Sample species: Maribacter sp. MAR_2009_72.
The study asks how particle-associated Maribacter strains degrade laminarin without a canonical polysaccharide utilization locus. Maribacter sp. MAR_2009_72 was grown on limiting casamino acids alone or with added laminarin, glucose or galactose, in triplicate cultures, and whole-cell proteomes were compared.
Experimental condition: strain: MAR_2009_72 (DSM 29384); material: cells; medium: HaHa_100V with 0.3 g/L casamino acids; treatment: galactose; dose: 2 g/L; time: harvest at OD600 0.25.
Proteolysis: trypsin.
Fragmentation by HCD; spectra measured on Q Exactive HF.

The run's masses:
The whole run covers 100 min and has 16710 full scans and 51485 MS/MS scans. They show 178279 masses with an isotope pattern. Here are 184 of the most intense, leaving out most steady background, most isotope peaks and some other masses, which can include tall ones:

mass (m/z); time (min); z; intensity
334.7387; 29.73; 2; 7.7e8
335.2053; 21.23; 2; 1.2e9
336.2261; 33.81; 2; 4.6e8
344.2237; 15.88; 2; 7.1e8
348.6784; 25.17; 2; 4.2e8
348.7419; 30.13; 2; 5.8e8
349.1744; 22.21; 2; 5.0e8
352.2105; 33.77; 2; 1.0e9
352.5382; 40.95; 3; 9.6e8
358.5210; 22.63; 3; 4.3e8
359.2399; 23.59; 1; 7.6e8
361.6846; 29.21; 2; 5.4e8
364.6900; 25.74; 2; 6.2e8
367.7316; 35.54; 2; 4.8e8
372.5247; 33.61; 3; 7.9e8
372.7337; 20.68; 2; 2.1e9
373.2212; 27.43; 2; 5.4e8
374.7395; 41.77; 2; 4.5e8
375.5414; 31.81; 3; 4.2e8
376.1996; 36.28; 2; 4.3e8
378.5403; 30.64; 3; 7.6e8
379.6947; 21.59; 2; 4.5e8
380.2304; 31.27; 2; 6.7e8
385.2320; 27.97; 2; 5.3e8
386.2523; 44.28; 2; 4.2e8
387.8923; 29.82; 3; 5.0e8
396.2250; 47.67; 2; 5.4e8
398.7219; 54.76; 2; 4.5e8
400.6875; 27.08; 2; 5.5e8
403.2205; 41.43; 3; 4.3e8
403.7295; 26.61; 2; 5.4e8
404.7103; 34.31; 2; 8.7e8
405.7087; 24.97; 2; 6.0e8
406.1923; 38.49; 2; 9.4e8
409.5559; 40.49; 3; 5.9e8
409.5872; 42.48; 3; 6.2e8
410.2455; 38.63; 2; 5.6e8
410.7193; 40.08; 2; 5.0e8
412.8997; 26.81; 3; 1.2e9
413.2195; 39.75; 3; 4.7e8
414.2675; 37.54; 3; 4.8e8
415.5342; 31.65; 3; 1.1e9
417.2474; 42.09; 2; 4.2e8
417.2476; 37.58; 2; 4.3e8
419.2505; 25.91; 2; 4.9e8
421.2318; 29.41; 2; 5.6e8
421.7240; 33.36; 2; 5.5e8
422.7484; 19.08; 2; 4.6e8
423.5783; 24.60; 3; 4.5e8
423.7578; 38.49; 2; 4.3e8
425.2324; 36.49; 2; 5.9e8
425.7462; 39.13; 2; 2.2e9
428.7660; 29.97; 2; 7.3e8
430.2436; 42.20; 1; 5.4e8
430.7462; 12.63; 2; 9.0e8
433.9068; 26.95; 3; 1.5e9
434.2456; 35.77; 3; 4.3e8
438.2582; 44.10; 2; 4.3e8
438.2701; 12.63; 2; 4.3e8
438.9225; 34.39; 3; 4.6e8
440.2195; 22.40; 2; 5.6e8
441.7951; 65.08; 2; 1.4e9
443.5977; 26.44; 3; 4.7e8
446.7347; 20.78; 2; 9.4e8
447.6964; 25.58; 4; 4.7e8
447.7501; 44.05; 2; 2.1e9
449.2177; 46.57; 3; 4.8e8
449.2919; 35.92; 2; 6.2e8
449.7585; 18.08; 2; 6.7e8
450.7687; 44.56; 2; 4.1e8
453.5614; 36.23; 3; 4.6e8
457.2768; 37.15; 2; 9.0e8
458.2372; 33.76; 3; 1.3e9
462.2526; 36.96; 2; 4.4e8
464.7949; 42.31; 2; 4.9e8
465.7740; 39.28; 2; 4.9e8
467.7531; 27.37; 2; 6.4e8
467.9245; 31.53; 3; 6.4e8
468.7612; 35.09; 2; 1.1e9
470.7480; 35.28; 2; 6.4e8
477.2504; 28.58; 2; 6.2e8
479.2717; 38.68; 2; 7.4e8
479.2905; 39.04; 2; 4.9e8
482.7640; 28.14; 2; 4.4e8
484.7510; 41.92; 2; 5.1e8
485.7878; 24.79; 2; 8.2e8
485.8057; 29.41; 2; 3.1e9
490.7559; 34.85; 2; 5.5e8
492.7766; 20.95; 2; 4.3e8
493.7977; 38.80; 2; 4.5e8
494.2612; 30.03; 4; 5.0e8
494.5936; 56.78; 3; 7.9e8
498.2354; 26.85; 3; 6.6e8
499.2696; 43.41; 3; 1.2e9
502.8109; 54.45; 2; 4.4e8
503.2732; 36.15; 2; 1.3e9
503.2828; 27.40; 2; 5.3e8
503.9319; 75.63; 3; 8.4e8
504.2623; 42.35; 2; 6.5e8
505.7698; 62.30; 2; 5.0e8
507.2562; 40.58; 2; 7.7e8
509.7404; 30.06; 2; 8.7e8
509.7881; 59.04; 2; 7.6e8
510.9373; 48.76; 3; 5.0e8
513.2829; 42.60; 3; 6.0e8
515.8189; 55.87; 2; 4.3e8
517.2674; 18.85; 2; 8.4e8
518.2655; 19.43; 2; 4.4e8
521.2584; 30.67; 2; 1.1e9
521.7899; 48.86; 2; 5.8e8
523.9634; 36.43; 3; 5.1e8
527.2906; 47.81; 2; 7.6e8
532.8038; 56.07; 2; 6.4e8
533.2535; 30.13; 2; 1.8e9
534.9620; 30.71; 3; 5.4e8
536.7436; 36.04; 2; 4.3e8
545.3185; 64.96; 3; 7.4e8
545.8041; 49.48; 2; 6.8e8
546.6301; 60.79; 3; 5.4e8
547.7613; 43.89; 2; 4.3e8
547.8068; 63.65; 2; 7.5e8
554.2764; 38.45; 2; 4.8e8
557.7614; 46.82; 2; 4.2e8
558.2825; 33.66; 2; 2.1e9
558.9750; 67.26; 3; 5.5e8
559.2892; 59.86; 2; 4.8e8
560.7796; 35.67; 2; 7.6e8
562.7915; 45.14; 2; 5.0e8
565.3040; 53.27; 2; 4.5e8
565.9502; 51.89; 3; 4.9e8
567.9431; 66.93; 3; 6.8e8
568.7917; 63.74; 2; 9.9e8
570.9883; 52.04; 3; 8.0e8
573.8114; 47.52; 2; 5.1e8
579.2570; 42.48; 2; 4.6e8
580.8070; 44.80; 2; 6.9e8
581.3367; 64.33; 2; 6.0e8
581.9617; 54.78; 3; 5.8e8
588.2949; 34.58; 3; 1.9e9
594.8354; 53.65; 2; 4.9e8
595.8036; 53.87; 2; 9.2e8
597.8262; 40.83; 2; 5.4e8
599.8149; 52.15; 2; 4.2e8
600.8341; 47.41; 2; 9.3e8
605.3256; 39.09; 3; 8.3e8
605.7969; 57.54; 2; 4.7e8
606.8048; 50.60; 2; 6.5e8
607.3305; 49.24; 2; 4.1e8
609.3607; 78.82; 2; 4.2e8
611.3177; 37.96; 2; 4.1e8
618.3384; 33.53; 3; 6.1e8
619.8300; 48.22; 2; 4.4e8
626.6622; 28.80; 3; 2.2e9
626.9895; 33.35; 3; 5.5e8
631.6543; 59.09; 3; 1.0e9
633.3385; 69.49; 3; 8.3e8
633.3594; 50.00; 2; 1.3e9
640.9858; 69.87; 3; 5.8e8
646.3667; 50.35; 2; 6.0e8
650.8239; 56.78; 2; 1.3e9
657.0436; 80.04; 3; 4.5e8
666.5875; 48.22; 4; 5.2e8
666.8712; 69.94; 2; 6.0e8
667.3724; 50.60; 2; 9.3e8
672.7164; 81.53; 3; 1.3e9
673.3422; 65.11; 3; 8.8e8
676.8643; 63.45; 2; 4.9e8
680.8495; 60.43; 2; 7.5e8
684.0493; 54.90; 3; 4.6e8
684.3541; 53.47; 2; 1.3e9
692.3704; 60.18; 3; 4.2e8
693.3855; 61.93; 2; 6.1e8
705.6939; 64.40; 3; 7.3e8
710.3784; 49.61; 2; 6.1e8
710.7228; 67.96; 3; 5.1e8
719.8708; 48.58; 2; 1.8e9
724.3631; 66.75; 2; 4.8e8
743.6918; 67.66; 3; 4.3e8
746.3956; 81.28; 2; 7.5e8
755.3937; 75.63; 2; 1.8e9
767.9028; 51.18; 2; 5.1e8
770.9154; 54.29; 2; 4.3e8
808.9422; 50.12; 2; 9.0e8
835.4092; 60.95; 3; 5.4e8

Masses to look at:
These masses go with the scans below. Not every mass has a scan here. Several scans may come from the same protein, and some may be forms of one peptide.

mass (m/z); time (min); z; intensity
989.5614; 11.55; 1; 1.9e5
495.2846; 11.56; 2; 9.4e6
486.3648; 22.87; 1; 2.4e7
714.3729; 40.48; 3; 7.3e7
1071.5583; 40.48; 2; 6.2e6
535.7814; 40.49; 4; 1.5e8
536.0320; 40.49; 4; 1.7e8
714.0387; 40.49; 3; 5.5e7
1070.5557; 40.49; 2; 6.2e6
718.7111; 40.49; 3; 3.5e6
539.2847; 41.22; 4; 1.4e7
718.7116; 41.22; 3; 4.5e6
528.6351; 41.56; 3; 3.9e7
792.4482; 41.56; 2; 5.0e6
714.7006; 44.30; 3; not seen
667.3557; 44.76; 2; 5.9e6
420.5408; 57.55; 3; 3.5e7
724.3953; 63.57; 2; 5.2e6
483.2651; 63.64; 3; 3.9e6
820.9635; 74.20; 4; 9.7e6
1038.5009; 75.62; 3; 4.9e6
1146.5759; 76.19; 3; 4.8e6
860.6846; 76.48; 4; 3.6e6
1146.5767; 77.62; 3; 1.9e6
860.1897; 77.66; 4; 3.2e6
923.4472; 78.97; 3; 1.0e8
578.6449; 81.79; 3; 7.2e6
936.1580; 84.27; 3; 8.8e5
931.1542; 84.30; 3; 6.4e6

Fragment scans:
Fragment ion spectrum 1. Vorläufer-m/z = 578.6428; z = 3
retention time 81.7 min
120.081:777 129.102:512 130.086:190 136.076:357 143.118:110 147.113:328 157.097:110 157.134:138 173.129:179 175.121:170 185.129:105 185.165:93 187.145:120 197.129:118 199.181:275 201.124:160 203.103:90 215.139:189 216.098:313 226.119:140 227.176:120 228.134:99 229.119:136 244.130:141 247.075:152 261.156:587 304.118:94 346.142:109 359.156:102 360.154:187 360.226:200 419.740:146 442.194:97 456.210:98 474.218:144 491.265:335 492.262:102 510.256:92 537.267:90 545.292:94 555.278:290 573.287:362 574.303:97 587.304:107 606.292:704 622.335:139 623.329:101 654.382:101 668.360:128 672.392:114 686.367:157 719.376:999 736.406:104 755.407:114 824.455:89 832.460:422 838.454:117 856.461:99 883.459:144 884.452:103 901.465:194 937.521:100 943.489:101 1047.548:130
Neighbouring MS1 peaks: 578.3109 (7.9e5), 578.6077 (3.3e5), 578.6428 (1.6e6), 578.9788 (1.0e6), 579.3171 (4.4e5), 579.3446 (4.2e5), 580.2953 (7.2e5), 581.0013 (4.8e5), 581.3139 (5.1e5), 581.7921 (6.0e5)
Top candidate: VGSDTLLSQIIDMVNK at M+1, probability 99%
Peak assignments: 129.102 is a2; 130.086 is y1-NH3; 147.113 is y1; 157.097 is b2; 173.129 is int. LS-CO; 187.145 is int. TL-CO; 197.129 is int. TL-H2O; 199.181 is int. LL-CO; 201.124 is int. LS; 215.139 is int. TL; 216.098 is int. SQ; 226.119 is b3-H2O; 227.176 is int. LL; 229.119 is int. ID; 244.130 is b3; 247.075 is int. DM; 261.156 is y2; 346.142 is int. DMV; 359.156 is b4; 360.226 is y3; 442.194 is b5-H2O; 491.265 is y4; 545.292 is a6; 555.278 is b6-H2O; 573.287 is b6; 606.292 is y5; 668.360 is b7-H2O; 686.367 is b7; 719.376 is y6; 832.460 is y7; 883.459 is b9-H2O; 901.465 is b9; 943.489 is y8-NH3; 1047.548 is y9

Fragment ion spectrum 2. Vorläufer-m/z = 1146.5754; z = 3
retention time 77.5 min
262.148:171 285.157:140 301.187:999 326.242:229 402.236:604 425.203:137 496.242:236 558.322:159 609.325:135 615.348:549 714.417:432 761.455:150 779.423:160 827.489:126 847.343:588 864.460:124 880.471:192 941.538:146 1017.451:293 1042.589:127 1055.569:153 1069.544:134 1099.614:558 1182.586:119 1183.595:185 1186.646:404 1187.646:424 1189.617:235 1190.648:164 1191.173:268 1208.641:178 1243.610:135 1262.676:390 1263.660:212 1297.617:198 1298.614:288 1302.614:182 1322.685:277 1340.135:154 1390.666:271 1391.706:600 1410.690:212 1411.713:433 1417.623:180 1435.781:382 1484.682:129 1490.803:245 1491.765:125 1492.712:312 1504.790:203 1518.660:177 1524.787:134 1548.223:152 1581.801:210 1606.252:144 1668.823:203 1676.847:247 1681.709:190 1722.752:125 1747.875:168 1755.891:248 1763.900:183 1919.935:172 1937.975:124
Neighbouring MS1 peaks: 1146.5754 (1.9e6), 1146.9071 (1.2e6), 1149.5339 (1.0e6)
Top candidate: IIVQGFTGSEGTFHAEQMIEYGTNIVGGVTPGK, probability 99%
Source protein: a variant or close relative of Succinate--CoA ligase [ADP-forming] subunit alpha (sucD, A0A1H4RTW8, Maribacter dokdonensis)
Peak assignments: 285.157 is int. VQG; 301.187 is y3; 326.242 is b3; 402.236 is y4; 558.322 is y6; 615.348 is y7; 714.417 is y8; 827.489 is y9; 941.538 is y10; 1042.589 is y11; 1099.614 is y12; 1262.676 is y13; 1297.617 is b24-NH3^2; 1302.614 is y25-H2O^2; 1340.135 is y26^2; 1390.666 is y27^2; 1391.706 is y14; 1492.712 is y29^2; 1504.790 is y15; 1548.223 is y30-NH3^2; 1606.252 is y31^2; 1763.900 is y17

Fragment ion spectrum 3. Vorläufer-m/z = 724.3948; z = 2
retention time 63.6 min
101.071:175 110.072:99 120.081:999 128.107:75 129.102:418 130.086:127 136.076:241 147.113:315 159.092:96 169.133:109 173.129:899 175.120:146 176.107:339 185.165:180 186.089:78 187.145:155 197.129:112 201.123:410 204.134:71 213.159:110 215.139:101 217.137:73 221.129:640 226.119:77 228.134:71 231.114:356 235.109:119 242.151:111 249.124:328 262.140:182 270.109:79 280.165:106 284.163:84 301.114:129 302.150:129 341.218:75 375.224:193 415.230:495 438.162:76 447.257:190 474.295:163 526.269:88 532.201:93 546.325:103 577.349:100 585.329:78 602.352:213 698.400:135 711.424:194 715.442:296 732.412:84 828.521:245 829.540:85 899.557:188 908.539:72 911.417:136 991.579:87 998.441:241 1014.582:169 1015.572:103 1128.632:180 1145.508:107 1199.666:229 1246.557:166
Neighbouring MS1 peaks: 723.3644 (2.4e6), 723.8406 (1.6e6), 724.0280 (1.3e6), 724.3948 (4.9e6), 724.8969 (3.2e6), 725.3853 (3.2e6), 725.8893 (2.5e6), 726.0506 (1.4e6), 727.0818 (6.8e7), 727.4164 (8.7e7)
Top candidate: FTANN[Deamidated]ALIQVIDK, probability 98%
Peak assignments: 101.071 is immonium Q; 120.081 is immonium F; 129.102 is y1-H2O; 130.086 is y1-NH3; 147.113 is y1; 185.165 is int. VI-CO; 186.089 is int. AN; 213.159 is int. VI; 221.129 is a2; 228.134 is int. QV; 231.114 is b2-H2O; 242.151 is int. IQ; 249.124 is b2; 262.140 is y2; 301.114 is int. ANN[Deamidated]; 302.150 is b3-H2O; 341.218 is int. IQV; 375.224 is y3; 474.295 is y4; 532.201 is b5-NH3; 585.329 is y5-NH3; 602.352 is y5; 715.442 is y6; 828.521 is y7; 899.557 is y8; 1014.582 is y9; 1128.632 is y10; 1199.666 is y11

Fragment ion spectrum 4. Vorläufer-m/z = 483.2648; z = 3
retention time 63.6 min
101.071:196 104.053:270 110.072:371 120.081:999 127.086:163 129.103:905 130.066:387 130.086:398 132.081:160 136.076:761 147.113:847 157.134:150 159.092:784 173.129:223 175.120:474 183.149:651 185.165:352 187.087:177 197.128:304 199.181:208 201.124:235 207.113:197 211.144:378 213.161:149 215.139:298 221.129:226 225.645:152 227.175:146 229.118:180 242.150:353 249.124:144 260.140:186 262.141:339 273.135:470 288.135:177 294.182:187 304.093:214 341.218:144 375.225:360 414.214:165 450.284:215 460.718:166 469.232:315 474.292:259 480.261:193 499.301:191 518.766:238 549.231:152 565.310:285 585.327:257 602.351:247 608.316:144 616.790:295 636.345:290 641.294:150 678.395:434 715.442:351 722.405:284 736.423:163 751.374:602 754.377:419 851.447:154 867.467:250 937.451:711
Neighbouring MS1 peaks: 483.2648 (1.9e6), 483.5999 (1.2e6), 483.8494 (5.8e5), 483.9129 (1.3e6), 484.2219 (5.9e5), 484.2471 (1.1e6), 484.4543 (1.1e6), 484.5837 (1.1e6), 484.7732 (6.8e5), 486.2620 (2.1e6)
The same neutral mass as scan 3, at another charge and at about the same time. The peaks in common include that scan's b2, y1, y2, y3, y4, y5 and y6.
Top candidate: FTANN[Deamidated]ALIQVIDK, probability 65% / FTAN[Deamidated]NALIQVIDK, probability 30%
The doubt is over which residue is modified.
Peak assignments, assuming the first: 101.071 is immonium Q; 120.081 is immonium F; 129.103 is y1-H2O; 130.086 is y1-NH3; 147.113 is y1; 221.129 is a2; 249.124 is b2; 262.141 is y2; 341.218 is int. IQV; 375.225 is y3; 450.284 is y8^2; 474.292 is y4; 549.231 is b5; 585.327 is y5-NH3; 602.351 is y5; 715.442 is y6

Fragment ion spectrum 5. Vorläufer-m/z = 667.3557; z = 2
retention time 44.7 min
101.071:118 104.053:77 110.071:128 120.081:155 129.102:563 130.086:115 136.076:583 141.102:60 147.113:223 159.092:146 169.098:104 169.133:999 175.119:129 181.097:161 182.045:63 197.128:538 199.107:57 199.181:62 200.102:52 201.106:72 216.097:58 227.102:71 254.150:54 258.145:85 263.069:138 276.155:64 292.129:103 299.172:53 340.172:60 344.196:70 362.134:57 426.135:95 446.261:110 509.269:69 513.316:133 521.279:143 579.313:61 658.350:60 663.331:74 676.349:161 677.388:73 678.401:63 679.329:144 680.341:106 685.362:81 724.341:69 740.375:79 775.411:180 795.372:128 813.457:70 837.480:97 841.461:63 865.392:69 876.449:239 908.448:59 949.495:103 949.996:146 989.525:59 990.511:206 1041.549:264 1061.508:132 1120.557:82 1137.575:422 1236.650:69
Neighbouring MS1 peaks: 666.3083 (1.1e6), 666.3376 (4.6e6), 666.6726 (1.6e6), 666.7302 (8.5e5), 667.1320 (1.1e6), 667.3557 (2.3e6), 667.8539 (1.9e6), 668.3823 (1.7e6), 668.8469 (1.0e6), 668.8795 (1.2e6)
Top candidate: PVFNTVTEAVEK, probability 99%
Source protein: Succinate--CoA ligase [ADP-forming] subunit alpha (sucD, A0A1H4RTW8, Maribacter dokdonensis)
Peak assignments: 120.081 is immonium F; 129.102 is y1-H2O; 130.086 is y1-NH3; 147.113 is y1; 169.133 is a2; 197.128 is b2; 258.145 is y2-H2O; 276.155 is y2; 344.196 is b3; 446.261 is y4; 658.350 is b6; 676.349 is y6; 775.411 is y7; 990.511 is y9; 1120.557 is y10-NH3; 1137.575 is y10; 1236.650 is y11

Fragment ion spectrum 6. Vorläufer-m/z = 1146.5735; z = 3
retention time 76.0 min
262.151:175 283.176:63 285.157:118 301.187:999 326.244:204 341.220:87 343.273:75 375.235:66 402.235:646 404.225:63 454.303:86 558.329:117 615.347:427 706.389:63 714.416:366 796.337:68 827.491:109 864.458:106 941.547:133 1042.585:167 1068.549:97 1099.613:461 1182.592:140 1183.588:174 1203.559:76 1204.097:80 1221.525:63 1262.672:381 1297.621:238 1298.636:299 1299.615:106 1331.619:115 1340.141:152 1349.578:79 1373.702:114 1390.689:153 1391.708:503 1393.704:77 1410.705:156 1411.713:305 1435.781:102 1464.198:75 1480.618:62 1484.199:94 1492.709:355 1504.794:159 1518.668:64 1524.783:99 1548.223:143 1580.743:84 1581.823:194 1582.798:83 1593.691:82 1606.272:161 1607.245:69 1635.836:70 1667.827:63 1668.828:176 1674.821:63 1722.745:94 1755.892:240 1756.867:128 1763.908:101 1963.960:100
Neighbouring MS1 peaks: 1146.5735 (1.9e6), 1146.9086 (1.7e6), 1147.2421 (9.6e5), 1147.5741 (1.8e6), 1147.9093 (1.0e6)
The same precursor as scan 2. The peaks in common include that scan's y12, y13, y14, y15, y17, y26^2, y29^2 and y31^2.
Top candidate: IIVQGFTGSEGTFHAEQMIEYGTNIVGGVTPGK, probability 99%
Source protein: a variant or close relative of Succinate--CoA ligase [ADP-forming] subunit alpha (sucD, A0A1H4RTW8, Maribacter dokdonensis)
Peak assignments: 283.176 is y3-H2O; 285.157 is int. VQG; 301.187 is y3; 326.244 is b3; 341.220 is int. IVQ; 402.235 is y4; 454.303 is b4; 558.329 is y6; 615.347 is y7; 714.416 is y8; 827.491 is y9; 941.547 is y10; 1042.585 is y11; 1099.613 is y12; 1262.672 is y13; 1331.619 is y26-NH3^2; 1340.141 is y26^2; 1373.702 is y14-H2O; 1391.708 is y14; 1464.198 is y28^2; 1484.199 is y29-NH3^2; 1492.709 is y29^2; 1504.794 is y15; 1548.223 is y30-NH3^2; 1606.272 is y31^2; 1635.836 is y16; 1674.821 is b16; 1763.908 is y17; 1963.960 is y19

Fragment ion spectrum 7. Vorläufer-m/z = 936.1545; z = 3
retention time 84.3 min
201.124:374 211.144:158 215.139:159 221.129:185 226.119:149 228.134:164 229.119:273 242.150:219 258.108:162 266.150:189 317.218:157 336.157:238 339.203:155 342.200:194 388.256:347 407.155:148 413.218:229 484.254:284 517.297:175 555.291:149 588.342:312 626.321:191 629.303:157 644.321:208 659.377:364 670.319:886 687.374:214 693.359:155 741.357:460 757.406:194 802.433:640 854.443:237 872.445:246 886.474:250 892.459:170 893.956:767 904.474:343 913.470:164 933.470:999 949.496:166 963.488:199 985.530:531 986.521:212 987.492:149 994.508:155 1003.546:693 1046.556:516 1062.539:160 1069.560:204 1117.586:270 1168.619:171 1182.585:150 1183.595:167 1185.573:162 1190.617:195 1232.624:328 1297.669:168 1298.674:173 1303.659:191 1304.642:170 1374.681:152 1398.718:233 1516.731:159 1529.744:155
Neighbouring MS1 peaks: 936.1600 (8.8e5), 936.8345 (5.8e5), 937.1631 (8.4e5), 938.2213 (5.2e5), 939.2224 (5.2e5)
Top candidate: VGADTTIIFVPPAFAADAIM[Oxidation]EAAEAGIK at M+1, probability 60% / anything else, probability 40%
Source protein: Succinate--CoA ligase [ADP-forming] subunit alpha (sucD, A0A1H4RTW8, Maribacter dokdonensis), if the peptide is right
Peak assignments: 228.134 is b3; 317.218 is y3; 388.256 is y4; 517.297 is y5; 588.342 is y6; 644.321 is y13-H2O^2; 659.377 is y7

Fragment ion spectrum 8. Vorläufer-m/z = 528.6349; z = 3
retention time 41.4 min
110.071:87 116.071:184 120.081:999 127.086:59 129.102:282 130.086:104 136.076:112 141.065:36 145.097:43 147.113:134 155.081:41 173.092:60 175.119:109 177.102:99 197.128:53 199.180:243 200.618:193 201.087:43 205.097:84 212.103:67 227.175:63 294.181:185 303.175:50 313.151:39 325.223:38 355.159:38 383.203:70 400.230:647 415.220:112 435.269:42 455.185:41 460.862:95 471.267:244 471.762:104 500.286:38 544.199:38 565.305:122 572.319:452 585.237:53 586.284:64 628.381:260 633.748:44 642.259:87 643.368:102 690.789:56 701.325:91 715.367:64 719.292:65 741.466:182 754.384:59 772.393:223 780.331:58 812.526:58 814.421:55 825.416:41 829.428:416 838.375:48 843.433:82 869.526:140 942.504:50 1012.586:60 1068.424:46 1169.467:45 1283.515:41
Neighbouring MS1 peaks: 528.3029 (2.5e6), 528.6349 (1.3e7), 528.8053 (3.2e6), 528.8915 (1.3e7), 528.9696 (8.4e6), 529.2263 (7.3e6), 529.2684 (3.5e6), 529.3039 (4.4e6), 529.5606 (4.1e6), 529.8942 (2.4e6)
Top candidate: KPIVGFIAGETAPAGR, probability 90%
Source protein: a variant or close relative of Succinate--CoA ligase [ADP-forming] subunit alpha (sucD, A0A1H4RTW8, Maribacter dokdonensis)
Peak assignments: 120.081 is immonium F; 145.097 is int. TA-CO; 155.081 is int. TA-H2O; 173.092 is int. TA; 175.119 is y1; 177.102 is int. GF-CO; 200.618 is y4^2; 205.097 is int. GF; 303.175 is y3; 383.203 is y4-NH3; 400.230 is y4; 415.220 is y9^2; 471.267 is y5; 471.762 is y10^2; 572.319 is y6; 829.428 is y9; 942.504 is y10; 1012.586 is b10

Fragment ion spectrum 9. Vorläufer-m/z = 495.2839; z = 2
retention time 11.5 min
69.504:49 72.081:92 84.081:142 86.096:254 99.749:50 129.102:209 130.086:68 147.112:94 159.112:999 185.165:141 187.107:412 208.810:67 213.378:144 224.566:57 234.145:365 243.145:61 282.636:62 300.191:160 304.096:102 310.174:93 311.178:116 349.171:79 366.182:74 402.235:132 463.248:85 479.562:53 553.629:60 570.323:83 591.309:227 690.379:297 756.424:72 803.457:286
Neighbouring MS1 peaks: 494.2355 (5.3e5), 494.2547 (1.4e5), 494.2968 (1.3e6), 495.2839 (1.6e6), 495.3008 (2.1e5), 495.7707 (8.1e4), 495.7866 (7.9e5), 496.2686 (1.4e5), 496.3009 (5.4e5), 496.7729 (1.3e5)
Top candidate: SVLVNKDSK, probability 99%
Source protein: Succinate--CoA ligase [ADP-forming] subunit alpha (sucD, A0A1H4RTW8, Maribacter dokdonensis)
Peak assignments: 72.081 is immonium V; 84.081 is immonium K-NH3; 86.096 is immonium L/I; 129.102 is y1-H2O; 130.086 is y1-NH3; 147.112 is y1; 159.112 is a2; 187.107 is b2; 234.145 is y2; 243.145 is int. NK; 300.191 is b3; 349.171 is y3; 402.235 is y7^2; 591.309 is y5; 690.379 is y6; 756.424 is b7; 803.457 is y7

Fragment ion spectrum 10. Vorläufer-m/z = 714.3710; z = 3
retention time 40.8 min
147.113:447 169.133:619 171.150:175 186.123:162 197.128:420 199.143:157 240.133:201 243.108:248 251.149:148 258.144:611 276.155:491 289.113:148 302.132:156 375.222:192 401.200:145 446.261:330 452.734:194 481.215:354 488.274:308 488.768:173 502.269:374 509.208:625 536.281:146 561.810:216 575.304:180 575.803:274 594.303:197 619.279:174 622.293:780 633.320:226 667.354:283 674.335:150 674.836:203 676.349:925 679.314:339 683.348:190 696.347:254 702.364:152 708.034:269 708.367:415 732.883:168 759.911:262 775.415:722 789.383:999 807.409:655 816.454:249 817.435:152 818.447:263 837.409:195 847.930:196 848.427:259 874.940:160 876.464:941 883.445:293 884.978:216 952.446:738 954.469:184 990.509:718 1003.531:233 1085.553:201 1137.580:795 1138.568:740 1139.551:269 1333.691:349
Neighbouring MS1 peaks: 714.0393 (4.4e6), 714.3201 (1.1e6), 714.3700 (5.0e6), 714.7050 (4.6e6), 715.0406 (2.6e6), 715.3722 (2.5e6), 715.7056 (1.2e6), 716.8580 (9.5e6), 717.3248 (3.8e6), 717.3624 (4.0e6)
Top candidate: GGQEHLGKPVFNTVTEAVEK at M+1, probability 99%
Source protein: Succinate--CoA ligase [ADP-forming] subunit alpha (sucD, A0A1H4RTW8, Maribacter dokdonensis)
Peak assignments: 147.113 is y1; 169.133 is int. PV-CO; 186.123 is int. GK; 197.128 is int. PV; 243.108 is b3; 251.149 is int. HL; 258.144 is y2-H2O; 276.155 is y2; 302.132 is int. TEA; 375.222 is y3; 401.200 is int. VTEA; 446.261 is y4; 452.734 is b9^2; 481.215 is a5; 502.269 is b10^2; 509.208 is b5; 575.304 is y5; 575.803 is b11^2; 594.303 is a6; 622.293 is b6; 667.354 is y12^2; 674.836 is b13-NH3^2; 676.349 is y6; 679.314 is b7; 683.348 is b13^2; 708.034 is prec-H2O^3; 708.367 is prec-NH3^3; 732.883 is b14^2; 759.911 is y14^2; 775.415 is y7; 807.409 is b8; 816.454 is y15^2; 847.930 is b16^2; 848.427 is b16^2 iso1; 874.940 is b17-NH3^2; 876.464 is y8; 883.445 is b17^2; 884.978 is y16^2; 990.509 is y9; 1003.531 is b10; 1137.580 is y10; 1333.691 is y12

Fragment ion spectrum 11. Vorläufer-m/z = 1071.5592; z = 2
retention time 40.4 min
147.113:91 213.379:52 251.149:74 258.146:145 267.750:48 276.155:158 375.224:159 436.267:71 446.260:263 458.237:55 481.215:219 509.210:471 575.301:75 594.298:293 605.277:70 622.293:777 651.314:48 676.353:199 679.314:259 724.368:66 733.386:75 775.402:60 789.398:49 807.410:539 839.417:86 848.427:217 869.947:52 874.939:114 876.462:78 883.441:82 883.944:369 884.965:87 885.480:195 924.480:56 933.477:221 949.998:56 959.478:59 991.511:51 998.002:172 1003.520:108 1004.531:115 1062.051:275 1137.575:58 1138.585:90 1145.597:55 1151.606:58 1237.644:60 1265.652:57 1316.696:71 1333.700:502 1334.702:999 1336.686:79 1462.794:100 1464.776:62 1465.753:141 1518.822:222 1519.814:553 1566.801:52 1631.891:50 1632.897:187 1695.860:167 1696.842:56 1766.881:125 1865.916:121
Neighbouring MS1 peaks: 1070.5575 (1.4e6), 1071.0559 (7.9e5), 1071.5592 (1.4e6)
Top candidate: GGQEHLGKPVFN[Deamidated]TVTEAVEK at M+1, probability 90%
Source protein: Succinate--CoA ligase [ADP-forming] subunit alpha (sucD, A0A1H4RTW8, Maribacter dokdonensis)
Peak assignments: 147.113 is y1; 251.149 is int. HL; 258.146 is y2-H2O; 276.155 is y2; 375.224 is y3; 436.267 is int. HLGK; 446.260 is y4; 481.215 is a5; 509.210 is b5; 575.301 is y5; 605.277 is b6-NH3; 622.293 is b6; 676.353 is y6; 679.314 is b7; 724.368 is b14-H2O^2; 733.386 is b14^2; 775.402 is b15-NH3^2; 789.398 is b8-H2O; 807.410 is b8; 839.417 is b16-H2O^2; 848.427 is b16^2; 874.939 is b17-H2O^2; 876.462 is y8; 883.944 is b17^2; 885.480 is y16^2; 924.480 is b18-H2O^2; 933.477 is b18^2; 949.998 is y17^2; 991.511 is y9; 998.002 is b19^2; 1003.520 is b10; 1004.531 is b10 iso1; 1062.051 is prec-H2O^2; 1138.585 is y10; 1237.644 is y11; 1265.652 is b12; 1316.696 is y12-H2O; 1334.702 is y12; 1462.794 is y13; 1465.753 is b14; 1519.814 is y14; 1566.801 is b15; 1632.897 is y15; 1695.860 is b16; 1766.881 is b17; 1865.916 is b18

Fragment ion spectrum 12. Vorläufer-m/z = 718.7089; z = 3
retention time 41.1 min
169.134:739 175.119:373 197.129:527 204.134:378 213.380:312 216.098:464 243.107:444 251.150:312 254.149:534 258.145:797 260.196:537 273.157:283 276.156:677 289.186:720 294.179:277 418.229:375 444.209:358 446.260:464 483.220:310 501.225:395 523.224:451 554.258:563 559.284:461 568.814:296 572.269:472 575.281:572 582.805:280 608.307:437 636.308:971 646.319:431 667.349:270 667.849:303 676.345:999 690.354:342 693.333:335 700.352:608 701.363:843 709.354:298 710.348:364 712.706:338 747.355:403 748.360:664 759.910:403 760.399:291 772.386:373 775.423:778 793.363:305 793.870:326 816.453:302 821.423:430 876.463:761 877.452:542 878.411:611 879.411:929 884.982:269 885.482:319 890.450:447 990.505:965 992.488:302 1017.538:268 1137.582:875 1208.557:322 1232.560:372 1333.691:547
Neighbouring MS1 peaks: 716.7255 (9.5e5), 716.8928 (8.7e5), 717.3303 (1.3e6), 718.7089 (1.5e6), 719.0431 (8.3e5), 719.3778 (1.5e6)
Relative to scan 5, this peptide measures about 820.41 Da heavier. Recurring here: that scan's y2, y4, y6, y7, y9 and y10. Moved by the same mass: scan 5's b2 to 1017.538 (b10 here).
Top candidate: GGQE[Methyl]HLGKPVFNTVTEAVEK, probability 90%
Source protein: Succinate--CoA ligase [ADP-forming] subunit alpha (sucD, A0A1H4RTW8, Maribacter dokdonensis)
Peak assignments: 169.134 is int. PV-CO; 197.129 is int. PV; 216.098 is int. NT; 243.107 is b3; 251.150 is int. HL; 258.145 is y2-H2O; 276.156 is y2; 446.260 is y4; 523.224 is b5; 559.284 is int. PVFNT; 582.805 is b11^2; 636.308 is b6; 667.349 is y12^2; 667.849 is y12^2 iso1; 676.345 is y6; 690.354 is b13^2; 693.333 is b7; 712.706 is prec-H2O^3; 759.910 is y14^2; 775.423 is y7; 816.453 is y15^2; 821.423 is b8; 876.463 is y8; 884.982 is y16^2; 885.482 is y16^2 iso1; 890.450 is b17^2; 990.505 is y9; 1017.538 is b10; 1137.582 is y10; 1333.691 is y12

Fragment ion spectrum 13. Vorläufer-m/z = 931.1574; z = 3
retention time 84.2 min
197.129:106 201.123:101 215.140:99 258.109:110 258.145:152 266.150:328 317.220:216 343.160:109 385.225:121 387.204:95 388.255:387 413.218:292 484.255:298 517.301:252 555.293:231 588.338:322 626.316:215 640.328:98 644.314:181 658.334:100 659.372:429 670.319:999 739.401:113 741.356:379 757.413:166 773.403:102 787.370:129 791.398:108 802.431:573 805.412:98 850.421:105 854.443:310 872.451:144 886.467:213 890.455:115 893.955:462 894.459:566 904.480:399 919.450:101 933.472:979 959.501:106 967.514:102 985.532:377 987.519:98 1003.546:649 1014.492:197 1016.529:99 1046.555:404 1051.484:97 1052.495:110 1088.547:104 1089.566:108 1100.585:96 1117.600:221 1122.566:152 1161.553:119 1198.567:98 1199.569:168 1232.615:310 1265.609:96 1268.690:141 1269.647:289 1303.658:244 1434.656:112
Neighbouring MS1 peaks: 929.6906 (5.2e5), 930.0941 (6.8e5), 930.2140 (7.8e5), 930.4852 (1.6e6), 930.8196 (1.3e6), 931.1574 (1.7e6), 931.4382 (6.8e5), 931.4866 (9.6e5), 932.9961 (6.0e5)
Top candidate: VGADTTIIFVPPAFAADAIMEAAEAGIK at M+2, probability 90%
Source protein: Succinate--CoA ligase [ADP-forming] subunit alpha (sucD, A0A1H4RTW8, Maribacter dokdonensis)
Peak assignments: 317.220 is y3; 343.160 is b4; 388.255 is y4; 517.301 is y5; 588.338 is y6; 640.328 is b7-H2O; 658.334 is b7; 659.372 is y7; 919.450 is y9

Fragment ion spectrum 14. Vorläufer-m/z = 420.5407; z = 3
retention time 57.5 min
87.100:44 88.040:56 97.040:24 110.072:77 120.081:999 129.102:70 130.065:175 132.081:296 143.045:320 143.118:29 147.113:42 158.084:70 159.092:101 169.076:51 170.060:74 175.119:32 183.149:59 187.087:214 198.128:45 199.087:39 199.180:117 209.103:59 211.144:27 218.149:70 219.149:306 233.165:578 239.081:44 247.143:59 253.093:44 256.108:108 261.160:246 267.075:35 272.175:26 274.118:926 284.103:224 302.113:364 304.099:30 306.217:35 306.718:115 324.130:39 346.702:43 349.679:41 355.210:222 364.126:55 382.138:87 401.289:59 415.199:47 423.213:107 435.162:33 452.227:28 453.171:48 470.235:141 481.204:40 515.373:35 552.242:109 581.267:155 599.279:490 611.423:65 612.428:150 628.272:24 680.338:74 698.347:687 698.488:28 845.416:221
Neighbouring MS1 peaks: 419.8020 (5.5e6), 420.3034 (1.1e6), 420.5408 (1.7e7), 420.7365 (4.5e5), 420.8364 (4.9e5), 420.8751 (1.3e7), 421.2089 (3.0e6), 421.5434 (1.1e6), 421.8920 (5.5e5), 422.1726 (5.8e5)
Top candidate: no confident match

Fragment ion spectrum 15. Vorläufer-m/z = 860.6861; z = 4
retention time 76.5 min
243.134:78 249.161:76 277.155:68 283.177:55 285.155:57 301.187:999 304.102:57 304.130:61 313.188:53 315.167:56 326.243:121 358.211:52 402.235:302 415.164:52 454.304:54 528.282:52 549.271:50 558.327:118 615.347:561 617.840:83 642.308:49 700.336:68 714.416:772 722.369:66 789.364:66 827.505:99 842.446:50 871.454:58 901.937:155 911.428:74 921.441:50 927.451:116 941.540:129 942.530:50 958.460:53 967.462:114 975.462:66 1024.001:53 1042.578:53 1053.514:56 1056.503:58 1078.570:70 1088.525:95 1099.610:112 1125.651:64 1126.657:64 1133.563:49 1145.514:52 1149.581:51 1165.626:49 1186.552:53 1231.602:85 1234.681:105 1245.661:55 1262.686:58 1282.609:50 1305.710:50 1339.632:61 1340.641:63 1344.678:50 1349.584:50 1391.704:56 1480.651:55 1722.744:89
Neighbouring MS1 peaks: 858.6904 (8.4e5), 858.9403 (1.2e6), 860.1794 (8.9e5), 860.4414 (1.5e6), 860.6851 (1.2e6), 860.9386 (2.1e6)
Top candidate: IIVQGFTGSEGTFHAEQMIEYGTNIVGGVTPGK at M+2, probability 99%
Source protein: a variant or close relative of Succinate--CoA ligase [ADP-forming] subunit alpha (sucD, A0A1H4RTW8, Maribacter dokdonensis)
Peak assignments: 243.134 is int. IE; 283.177 is y3-H2O; 285.155 is int. VQG; 301.187 is y3; 313.188 is int. VGGV; 315.167 is int. GGVT; 326.243 is b3; 402.235 is y4; 454.304 is b4; 558.327 is y6; 615.347 is y7; 714.416 is y8; 827.505 is y9; 901.937 is b17^2; 927.451 is y27^3; 941.540 is y10; 958.460 is b18-H2O^2; 967.462 is b18^2; 1024.001 is b19^2; 1042.578 is y11; 1088.525 is b20^2; 1099.610 is y12; 1245.661 is y13-NH3; 1262.686 is y13; 1391.704 is y14

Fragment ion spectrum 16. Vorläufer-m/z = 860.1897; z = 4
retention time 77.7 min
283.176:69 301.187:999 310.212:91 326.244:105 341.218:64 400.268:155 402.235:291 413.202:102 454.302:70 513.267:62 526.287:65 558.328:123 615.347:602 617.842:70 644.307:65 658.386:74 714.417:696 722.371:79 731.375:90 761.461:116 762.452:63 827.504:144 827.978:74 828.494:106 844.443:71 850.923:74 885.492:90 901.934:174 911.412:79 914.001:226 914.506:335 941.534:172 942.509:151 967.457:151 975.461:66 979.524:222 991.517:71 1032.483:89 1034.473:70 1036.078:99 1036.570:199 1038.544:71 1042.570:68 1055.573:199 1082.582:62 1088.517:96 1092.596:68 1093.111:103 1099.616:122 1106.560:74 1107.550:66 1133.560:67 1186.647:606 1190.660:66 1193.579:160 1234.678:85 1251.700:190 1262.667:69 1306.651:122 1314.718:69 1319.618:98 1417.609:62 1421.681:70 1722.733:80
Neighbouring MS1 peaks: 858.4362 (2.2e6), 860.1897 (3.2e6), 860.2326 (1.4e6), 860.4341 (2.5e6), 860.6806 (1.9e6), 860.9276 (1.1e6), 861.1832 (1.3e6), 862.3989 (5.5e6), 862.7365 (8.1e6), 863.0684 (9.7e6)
The same neutral mass as scan 2, in a different charge state and at about the same time. The peaks in common include scan 2's y6, y7, y8, y9, y10, y11, y12 and y13.
Top candidate: IIVQGFTGSEGTFHAEQMIEYGTNIVGGVTPGK, probability 90%
Source protein: a variant or close relative of Succinate--CoA ligase [ADP-forming] subunit alpha (sucD, A0A1H4RTW8, Maribacter dokdonensis)
Peak assignments: 283.176 is y3-H2O; 301.187 is y3; 326.244 is b3; 341.218 is int. IVQ; 402.235 is y4; 454.302 is b4; 558.328 is y6; 615.347 is y7; 658.386 is b6; 714.417 is y8; 827.504 is y9; 885.492 is b9-H2O; 901.934 is b17^2; 941.534 is y10; 967.457 is b18^2; 1042.570 is y11; 1082.582 is y12-NH3; 1088.517 is b20^2; 1099.616 is y12; 1262.667 is y13

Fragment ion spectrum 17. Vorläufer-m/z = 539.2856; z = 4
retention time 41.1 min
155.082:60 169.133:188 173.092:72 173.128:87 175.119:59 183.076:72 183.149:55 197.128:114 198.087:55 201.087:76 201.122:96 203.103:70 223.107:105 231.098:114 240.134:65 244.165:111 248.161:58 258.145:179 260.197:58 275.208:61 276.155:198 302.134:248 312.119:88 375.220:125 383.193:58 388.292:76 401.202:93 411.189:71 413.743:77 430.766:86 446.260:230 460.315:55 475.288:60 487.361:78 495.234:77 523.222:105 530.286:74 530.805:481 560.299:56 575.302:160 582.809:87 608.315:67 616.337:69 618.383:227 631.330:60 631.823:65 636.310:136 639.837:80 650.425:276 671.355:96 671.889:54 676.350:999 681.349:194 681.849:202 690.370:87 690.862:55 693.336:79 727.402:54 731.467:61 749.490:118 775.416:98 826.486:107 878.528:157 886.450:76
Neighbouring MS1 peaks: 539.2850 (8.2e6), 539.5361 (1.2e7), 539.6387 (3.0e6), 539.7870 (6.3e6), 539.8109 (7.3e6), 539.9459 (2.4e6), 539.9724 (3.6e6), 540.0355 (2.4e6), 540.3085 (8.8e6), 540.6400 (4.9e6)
Same neutral mass as scan 12, in a different charge state and at about the same time. Recurring here: that scan's b5, b6, b7, b11^2, y2, y4, y6 and y7.
Top candidate: GGQE[Methyl]HLGKPVFNTVTEAVEK, probability 80% / anything else, probability 20%
Source protein: Succinate--CoA ligase [ADP-forming] subunit alpha (sucD, A0A1H4RTW8, Maribacter dokdonensis), if the peptide is right
Peak assignments: 258.145 is y2-H2O; 276.155 is y2; 302.134 is int. TEA; 375.220 is y3; 401.202 is int. VTEA; 446.260 is y4; 495.234 is a5; 523.222 is b5; 575.302 is y5; 582.809 is b11^2; 608.315 is a6; 631.330 is b12-NH3^2; 636.310 is b6; 639.837 is b12^2; 676.350 is y6; 681.349 is b13-H2O^2; 681.849 is b13-NH3^2; 693.336 is b7; 775.416 is y7

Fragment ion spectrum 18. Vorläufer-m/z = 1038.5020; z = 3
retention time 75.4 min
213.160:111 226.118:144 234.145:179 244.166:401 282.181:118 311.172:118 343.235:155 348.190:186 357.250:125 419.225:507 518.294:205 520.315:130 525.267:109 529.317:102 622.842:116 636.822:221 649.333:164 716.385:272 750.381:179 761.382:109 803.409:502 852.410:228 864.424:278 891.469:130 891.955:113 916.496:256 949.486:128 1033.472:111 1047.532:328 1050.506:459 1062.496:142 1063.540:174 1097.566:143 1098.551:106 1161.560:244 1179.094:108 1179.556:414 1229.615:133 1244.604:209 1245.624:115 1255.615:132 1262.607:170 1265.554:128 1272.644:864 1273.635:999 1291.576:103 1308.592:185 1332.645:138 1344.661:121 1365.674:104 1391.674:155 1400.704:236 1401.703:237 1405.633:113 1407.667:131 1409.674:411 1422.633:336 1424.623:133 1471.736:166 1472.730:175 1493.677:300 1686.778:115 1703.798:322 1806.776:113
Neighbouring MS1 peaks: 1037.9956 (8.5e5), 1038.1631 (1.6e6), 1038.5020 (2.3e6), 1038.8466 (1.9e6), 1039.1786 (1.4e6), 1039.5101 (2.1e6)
Top candidate: GKVMLN[Deamidated]GTEMVTFPIANEEWNTMVANSK at M+1, probability 90%
Peak assignments: 234.145 is y2; 282.181 is int. PIA; 348.190 is y3; 419.225 is y4; 518.294 is y5; 525.267 is int. PIANE; 529.317 is b5; 649.333 is y6; 750.381 is y7; 852.410 is y15^2; 864.424 is y8; 1033.472 is y9-NH3; 1050.506 is y9; 1062.496 is b10; 1161.560 is b11; 1179.556 is y10; 1244.604 is b12-H2O; 1262.607 is b12; 1291.576 is y11-NH3; 1308.592 is y11; 1391.674 is b13-H2O; 1409.674 is b13; 1422.633 is y12; 1493.677 is y13; 1686.778 is y15-NH3; 1703.798 is y15

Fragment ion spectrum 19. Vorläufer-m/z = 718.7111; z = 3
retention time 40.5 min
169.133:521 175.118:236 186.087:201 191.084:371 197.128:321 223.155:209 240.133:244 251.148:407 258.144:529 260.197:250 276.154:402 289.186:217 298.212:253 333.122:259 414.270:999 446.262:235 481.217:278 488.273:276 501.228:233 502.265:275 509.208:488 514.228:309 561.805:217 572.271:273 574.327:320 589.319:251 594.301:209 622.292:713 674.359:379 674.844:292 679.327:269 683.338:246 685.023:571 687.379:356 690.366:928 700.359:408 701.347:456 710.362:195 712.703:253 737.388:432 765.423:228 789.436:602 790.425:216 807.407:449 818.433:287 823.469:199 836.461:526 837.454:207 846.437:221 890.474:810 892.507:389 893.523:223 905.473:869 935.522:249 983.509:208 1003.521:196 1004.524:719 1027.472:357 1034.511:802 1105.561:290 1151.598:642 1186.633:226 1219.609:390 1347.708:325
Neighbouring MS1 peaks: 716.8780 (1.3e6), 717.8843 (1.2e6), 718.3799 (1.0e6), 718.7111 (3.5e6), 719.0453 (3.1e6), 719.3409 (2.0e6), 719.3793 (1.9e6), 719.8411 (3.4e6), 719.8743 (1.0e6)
Top candidate: GGQEHLGKPVFNTVTE[Methyl]AVEK, probability 90%
Source protein: Succinate--CoA ligase [ADP-forming] subunit alpha (sucD, A0A1H4RTW8, Maribacter dokdonensis)
Peak assignments: 258.144 is y2-H2O; 276.154 is y2; 446.262 is y4; 481.217 is a5; 502.265 is b10^2; 509.208 is b5; 589.319 is y5; 594.301 is a6; 622.292 is b6; 674.359 is y12^2; 674.844 is b13-NH3^2; 679.327 is b7; 683.338 is b13^2; 690.366 is y6; 712.703 is prec-H2O^3; 789.436 is y7; 807.407 is b8; 823.469 is y15^2; 846.437 is b16-NH3^2; 890.474 is y8; 1003.521 is b10; 1004.524 is y9; 1151.598 is y10; 1347.708 is y12

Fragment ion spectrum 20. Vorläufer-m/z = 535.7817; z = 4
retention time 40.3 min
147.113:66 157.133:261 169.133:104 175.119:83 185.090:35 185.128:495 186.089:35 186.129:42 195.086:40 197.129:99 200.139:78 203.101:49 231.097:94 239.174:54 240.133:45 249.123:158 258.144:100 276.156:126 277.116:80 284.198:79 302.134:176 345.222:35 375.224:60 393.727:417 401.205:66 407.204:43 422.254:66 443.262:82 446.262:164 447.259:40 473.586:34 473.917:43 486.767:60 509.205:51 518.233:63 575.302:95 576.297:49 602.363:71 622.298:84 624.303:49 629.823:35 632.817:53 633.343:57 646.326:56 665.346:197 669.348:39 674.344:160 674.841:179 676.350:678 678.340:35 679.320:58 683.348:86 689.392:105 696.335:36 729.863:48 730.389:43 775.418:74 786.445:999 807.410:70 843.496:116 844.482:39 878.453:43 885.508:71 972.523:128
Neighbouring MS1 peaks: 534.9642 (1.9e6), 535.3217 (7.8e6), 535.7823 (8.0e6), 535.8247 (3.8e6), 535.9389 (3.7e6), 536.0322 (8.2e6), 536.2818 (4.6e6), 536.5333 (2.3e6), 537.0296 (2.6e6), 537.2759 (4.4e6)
Relative to scan 12, the neutral mass is about 14.01 Da lighter. The peaks in common include scan 12's y2, y4, y6 and y7. Shifted by that mass, divided by the ion's charge: that scan's b5 to 509.205, b6 to 622.298, b7 to 679.320, b8 to 807.410, b13^2 to 683.348.
Top candidate: GGQEHLGKPVFNTVTEAVEK, probability 99%
Source protein: Succinate--CoA ligase [ADP-forming] subunit alpha (sucD, A0A1H4RTW8, Maribacter dokdonensis)
Peak assignments: 147.113 is y1; 258.144 is y2-H2O; 276.156 is y2; 302.134 is int. TEA; 375.224 is y3; 401.205 is int. VTEA; 446.262 is y4; 509.205 is b5; 575.302 is y5; 622.298 is b6; 624.303 is b12-NH3^2; 632.817 is b12^2; 633.343 is y17^3; 665.346 is b19^3; 674.344 is b13-H2O^2; 674.841 is b13-NH3^2; 676.350 is y6; 679.320 is b7; 683.348 is b13^2; 775.418 is y7; 807.410 is b8

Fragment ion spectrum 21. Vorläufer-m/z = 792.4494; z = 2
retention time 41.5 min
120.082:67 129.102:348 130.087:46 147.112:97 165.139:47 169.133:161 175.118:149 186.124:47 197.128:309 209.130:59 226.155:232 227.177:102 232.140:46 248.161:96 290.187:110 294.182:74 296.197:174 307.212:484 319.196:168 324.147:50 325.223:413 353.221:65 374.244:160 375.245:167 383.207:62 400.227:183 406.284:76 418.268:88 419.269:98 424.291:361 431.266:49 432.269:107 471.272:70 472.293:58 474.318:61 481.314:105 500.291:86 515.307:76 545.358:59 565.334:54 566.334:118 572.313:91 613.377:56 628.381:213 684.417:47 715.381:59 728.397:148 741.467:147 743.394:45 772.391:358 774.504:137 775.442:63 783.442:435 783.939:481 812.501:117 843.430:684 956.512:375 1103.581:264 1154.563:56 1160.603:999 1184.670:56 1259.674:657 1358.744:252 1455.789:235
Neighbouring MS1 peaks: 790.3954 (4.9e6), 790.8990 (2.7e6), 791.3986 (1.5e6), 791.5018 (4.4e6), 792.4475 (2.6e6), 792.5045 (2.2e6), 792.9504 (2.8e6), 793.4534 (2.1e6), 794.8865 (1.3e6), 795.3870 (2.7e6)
Top candidate: KPVIGFIAGETAPAGR, probability 40% / KPIVGFIAGETAPAGR, probability 30% / anything else, probability 30%
Two adjacent residues could be the other way round.
Peak assignments, assuming the first: 120.082 is immonium F; 175.118 is y1; 209.130 is b2-NH3; 226.155 is b2; 232.140 is y2; 307.212 is b3-H2O; 325.223 is b3; 383.207 is y4-NH3; 400.227 is y4; 431.266 is int. IGFI; 471.272 is y5; 572.313 is y6; 728.397 is y15^2; 783.442 is prec-H2O^2; 783.939 is prec-NH3^2; 1184.670 is b12; 1259.674 is y13; 1358.744 is y14; 1455.789 is y15

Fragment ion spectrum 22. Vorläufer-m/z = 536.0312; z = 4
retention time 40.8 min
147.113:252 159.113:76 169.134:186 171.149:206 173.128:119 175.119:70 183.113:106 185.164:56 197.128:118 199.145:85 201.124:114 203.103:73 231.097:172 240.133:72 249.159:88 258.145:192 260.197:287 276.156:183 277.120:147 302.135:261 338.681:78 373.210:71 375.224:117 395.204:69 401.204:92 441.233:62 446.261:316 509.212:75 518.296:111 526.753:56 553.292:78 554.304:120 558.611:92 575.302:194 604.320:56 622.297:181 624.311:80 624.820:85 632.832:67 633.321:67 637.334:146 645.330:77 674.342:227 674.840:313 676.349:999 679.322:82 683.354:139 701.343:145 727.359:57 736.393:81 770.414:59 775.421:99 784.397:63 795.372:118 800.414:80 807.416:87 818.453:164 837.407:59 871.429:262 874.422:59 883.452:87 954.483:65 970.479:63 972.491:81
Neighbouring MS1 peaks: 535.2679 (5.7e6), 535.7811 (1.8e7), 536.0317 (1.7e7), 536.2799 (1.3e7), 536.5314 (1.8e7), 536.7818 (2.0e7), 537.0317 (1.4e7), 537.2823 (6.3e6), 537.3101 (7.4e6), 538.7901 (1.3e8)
Top candidate: GGQEHLGKPVFNTVTEAVEK at M+1, probability 99%
Source protein: Succinate--CoA ligase [ADP-forming] subunit alpha (sucD, A0A1H4RTW8, Maribacter dokdonensis)
Peak assignments: 147.113 is y1; 169.134 is int. PV-CO; 173.128 is int. TV-CO; 183.113 is int. TV-H2O; 197.128 is int. PV; 201.124 is int. TV; 203.103 is int. TE-CO; 231.097 is int. TE; 258.145 is y2-H2O; 276.156 is y2; 302.135 is int. TEA; 338.681 is y6^2; 375.224 is y3; 395.204 is b8-H2O^2; 401.204 is int. VTEA; 446.261 is y4; 509.212 is b5; 575.302 is y5; 622.297 is b6; 624.311 is b12-NH3^2; 632.832 is b12^2; 674.342 is b13-H2O^2; 674.840 is b13-NH3^2; 676.349 is y6; 679.322 is b7; 683.354 is b13^2; 775.421 is y7; 807.416 is b8; 883.452 is b17^2; 972.491 is y9-H2O

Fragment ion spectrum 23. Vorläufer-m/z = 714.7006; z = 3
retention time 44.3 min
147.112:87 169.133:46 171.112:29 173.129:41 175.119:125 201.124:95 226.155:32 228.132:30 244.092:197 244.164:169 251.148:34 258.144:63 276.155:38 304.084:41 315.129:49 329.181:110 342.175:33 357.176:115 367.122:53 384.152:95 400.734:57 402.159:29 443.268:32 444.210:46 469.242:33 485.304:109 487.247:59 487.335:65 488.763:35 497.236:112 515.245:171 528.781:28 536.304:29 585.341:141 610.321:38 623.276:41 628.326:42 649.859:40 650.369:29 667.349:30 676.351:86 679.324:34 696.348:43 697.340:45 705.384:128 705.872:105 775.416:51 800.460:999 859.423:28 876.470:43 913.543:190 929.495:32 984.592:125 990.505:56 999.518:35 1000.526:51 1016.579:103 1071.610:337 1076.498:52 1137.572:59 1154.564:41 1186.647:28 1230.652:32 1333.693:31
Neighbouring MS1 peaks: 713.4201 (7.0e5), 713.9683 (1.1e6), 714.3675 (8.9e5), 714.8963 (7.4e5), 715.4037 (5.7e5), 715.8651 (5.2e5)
Top candidate: GGQ[Deamidated]EHLGKPVFNTVTEAVEK at M+1, probability 90%
Source protein: Succinate--CoA ligase [ADP-forming] subunit alpha (sucD, A0A1H4RTW8, Maribacter dokdonensis)
Peak assignments: 147.112 is y1; 244.092 is b3; 258.144 is y2-H2O; 276.155 is y2; 487.247 is y9-NH3^2; 623.276 is b6; 667.349 is y12^2; 676.351 is y6; 775.416 is y7; 876.470 is y8; 990.505 is y9; 1137.572 is y10; 1333.693 is y12

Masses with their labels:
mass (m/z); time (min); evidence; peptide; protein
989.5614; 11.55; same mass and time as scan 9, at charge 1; SVLVNKDSK; sucD
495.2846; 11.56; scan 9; SVLVNKDSK; sucD
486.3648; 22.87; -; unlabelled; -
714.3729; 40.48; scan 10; GGQEHLGKPVFNTVTEAVEK at M+1; sucD
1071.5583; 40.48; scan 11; GGQEHLGKPVFN[Deamidated]TVTEAVEK at M+1; sucD
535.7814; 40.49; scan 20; GGQEHLGKPVFNTVTEAVEK; sucD
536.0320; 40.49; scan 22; GGQEHLGKPVFNTVTEAVEK at M+1; sucD
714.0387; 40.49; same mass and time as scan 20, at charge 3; GGQEHLGKPVFNTVTEAVEK; sucD
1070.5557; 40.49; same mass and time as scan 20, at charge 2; GGQEHLGKPVFNTVTEAVEK; sucD
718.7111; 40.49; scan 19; GGQEHLGKPVFNTVTE[Methyl]AVEK; sucD
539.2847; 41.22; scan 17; GGQE[Methyl]HLGKPVFNTVTEAVEK (uncertain); sucD, if the peptide is right
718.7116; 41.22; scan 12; GGQE[Methyl]HLGKPVFNTVTEAVEK; sucD
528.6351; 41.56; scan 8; KPIVGFIAGETAPAGR; a variant or close relative of sucD
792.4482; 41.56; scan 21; KPVIGFIAGETAPAGR (only a guess); -
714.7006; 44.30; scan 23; GGQ[Deamidated]EHLGKPVFNTVTEAVEK at M+1; sucD
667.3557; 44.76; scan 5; PVFNTVTEAVEK; sucD
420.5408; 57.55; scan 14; unlabelled; -
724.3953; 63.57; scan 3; FTANN[Deamidated]ALIQVIDK; -
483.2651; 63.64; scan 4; FTANN[Deamidated]ALIQVIDK (site uncertain); -
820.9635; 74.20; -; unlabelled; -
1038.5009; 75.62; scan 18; GKVMLN[Deamidated]GTEMVTFPIANEEWNTMVANSK at M+1; -
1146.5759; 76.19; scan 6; IIVQGFTGSEGTFHAEQMIEYGTNIVGGVTPGK; a variant or close relative of sucD
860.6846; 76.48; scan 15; IIVQGFTGSEGTFHAEQMIEYGTNIVGGVTPGK at M+2; a variant or close relative of sucD
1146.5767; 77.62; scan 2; IIVQGFTGSEGTFHAEQMIEYGTNIVGGVTPGK; a variant or close relative of sucD
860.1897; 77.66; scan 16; IIVQGFTGSEGTFHAEQMIEYGTNIVGGVTPGK; a variant or close relative of sucD
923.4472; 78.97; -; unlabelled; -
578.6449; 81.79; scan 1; VGSDTLLSQIIDMVNK at M+1; -
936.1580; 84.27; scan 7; VGADTTIIFVPPAFAADAIM[Oxidation]EAAEAGIK at M+1 (uncertain); sucD, if the peptide is right
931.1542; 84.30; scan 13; VGADTTIIFVPPAFAADAIMEAAEAGIK at M+2; sucD

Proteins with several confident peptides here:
- Scans 2, 5, 6, 8, 9, 10, 11, 12, 13, 15, 16, 19, 20, 22 and 23: 6 peptides of Succinate--CoA ligase [ADP-forming] subunit alpha (sucD, A0A1H4RTW8, Maribacter dokdonensis) or of its close relatives. Scans 7 and 17 may belong here too.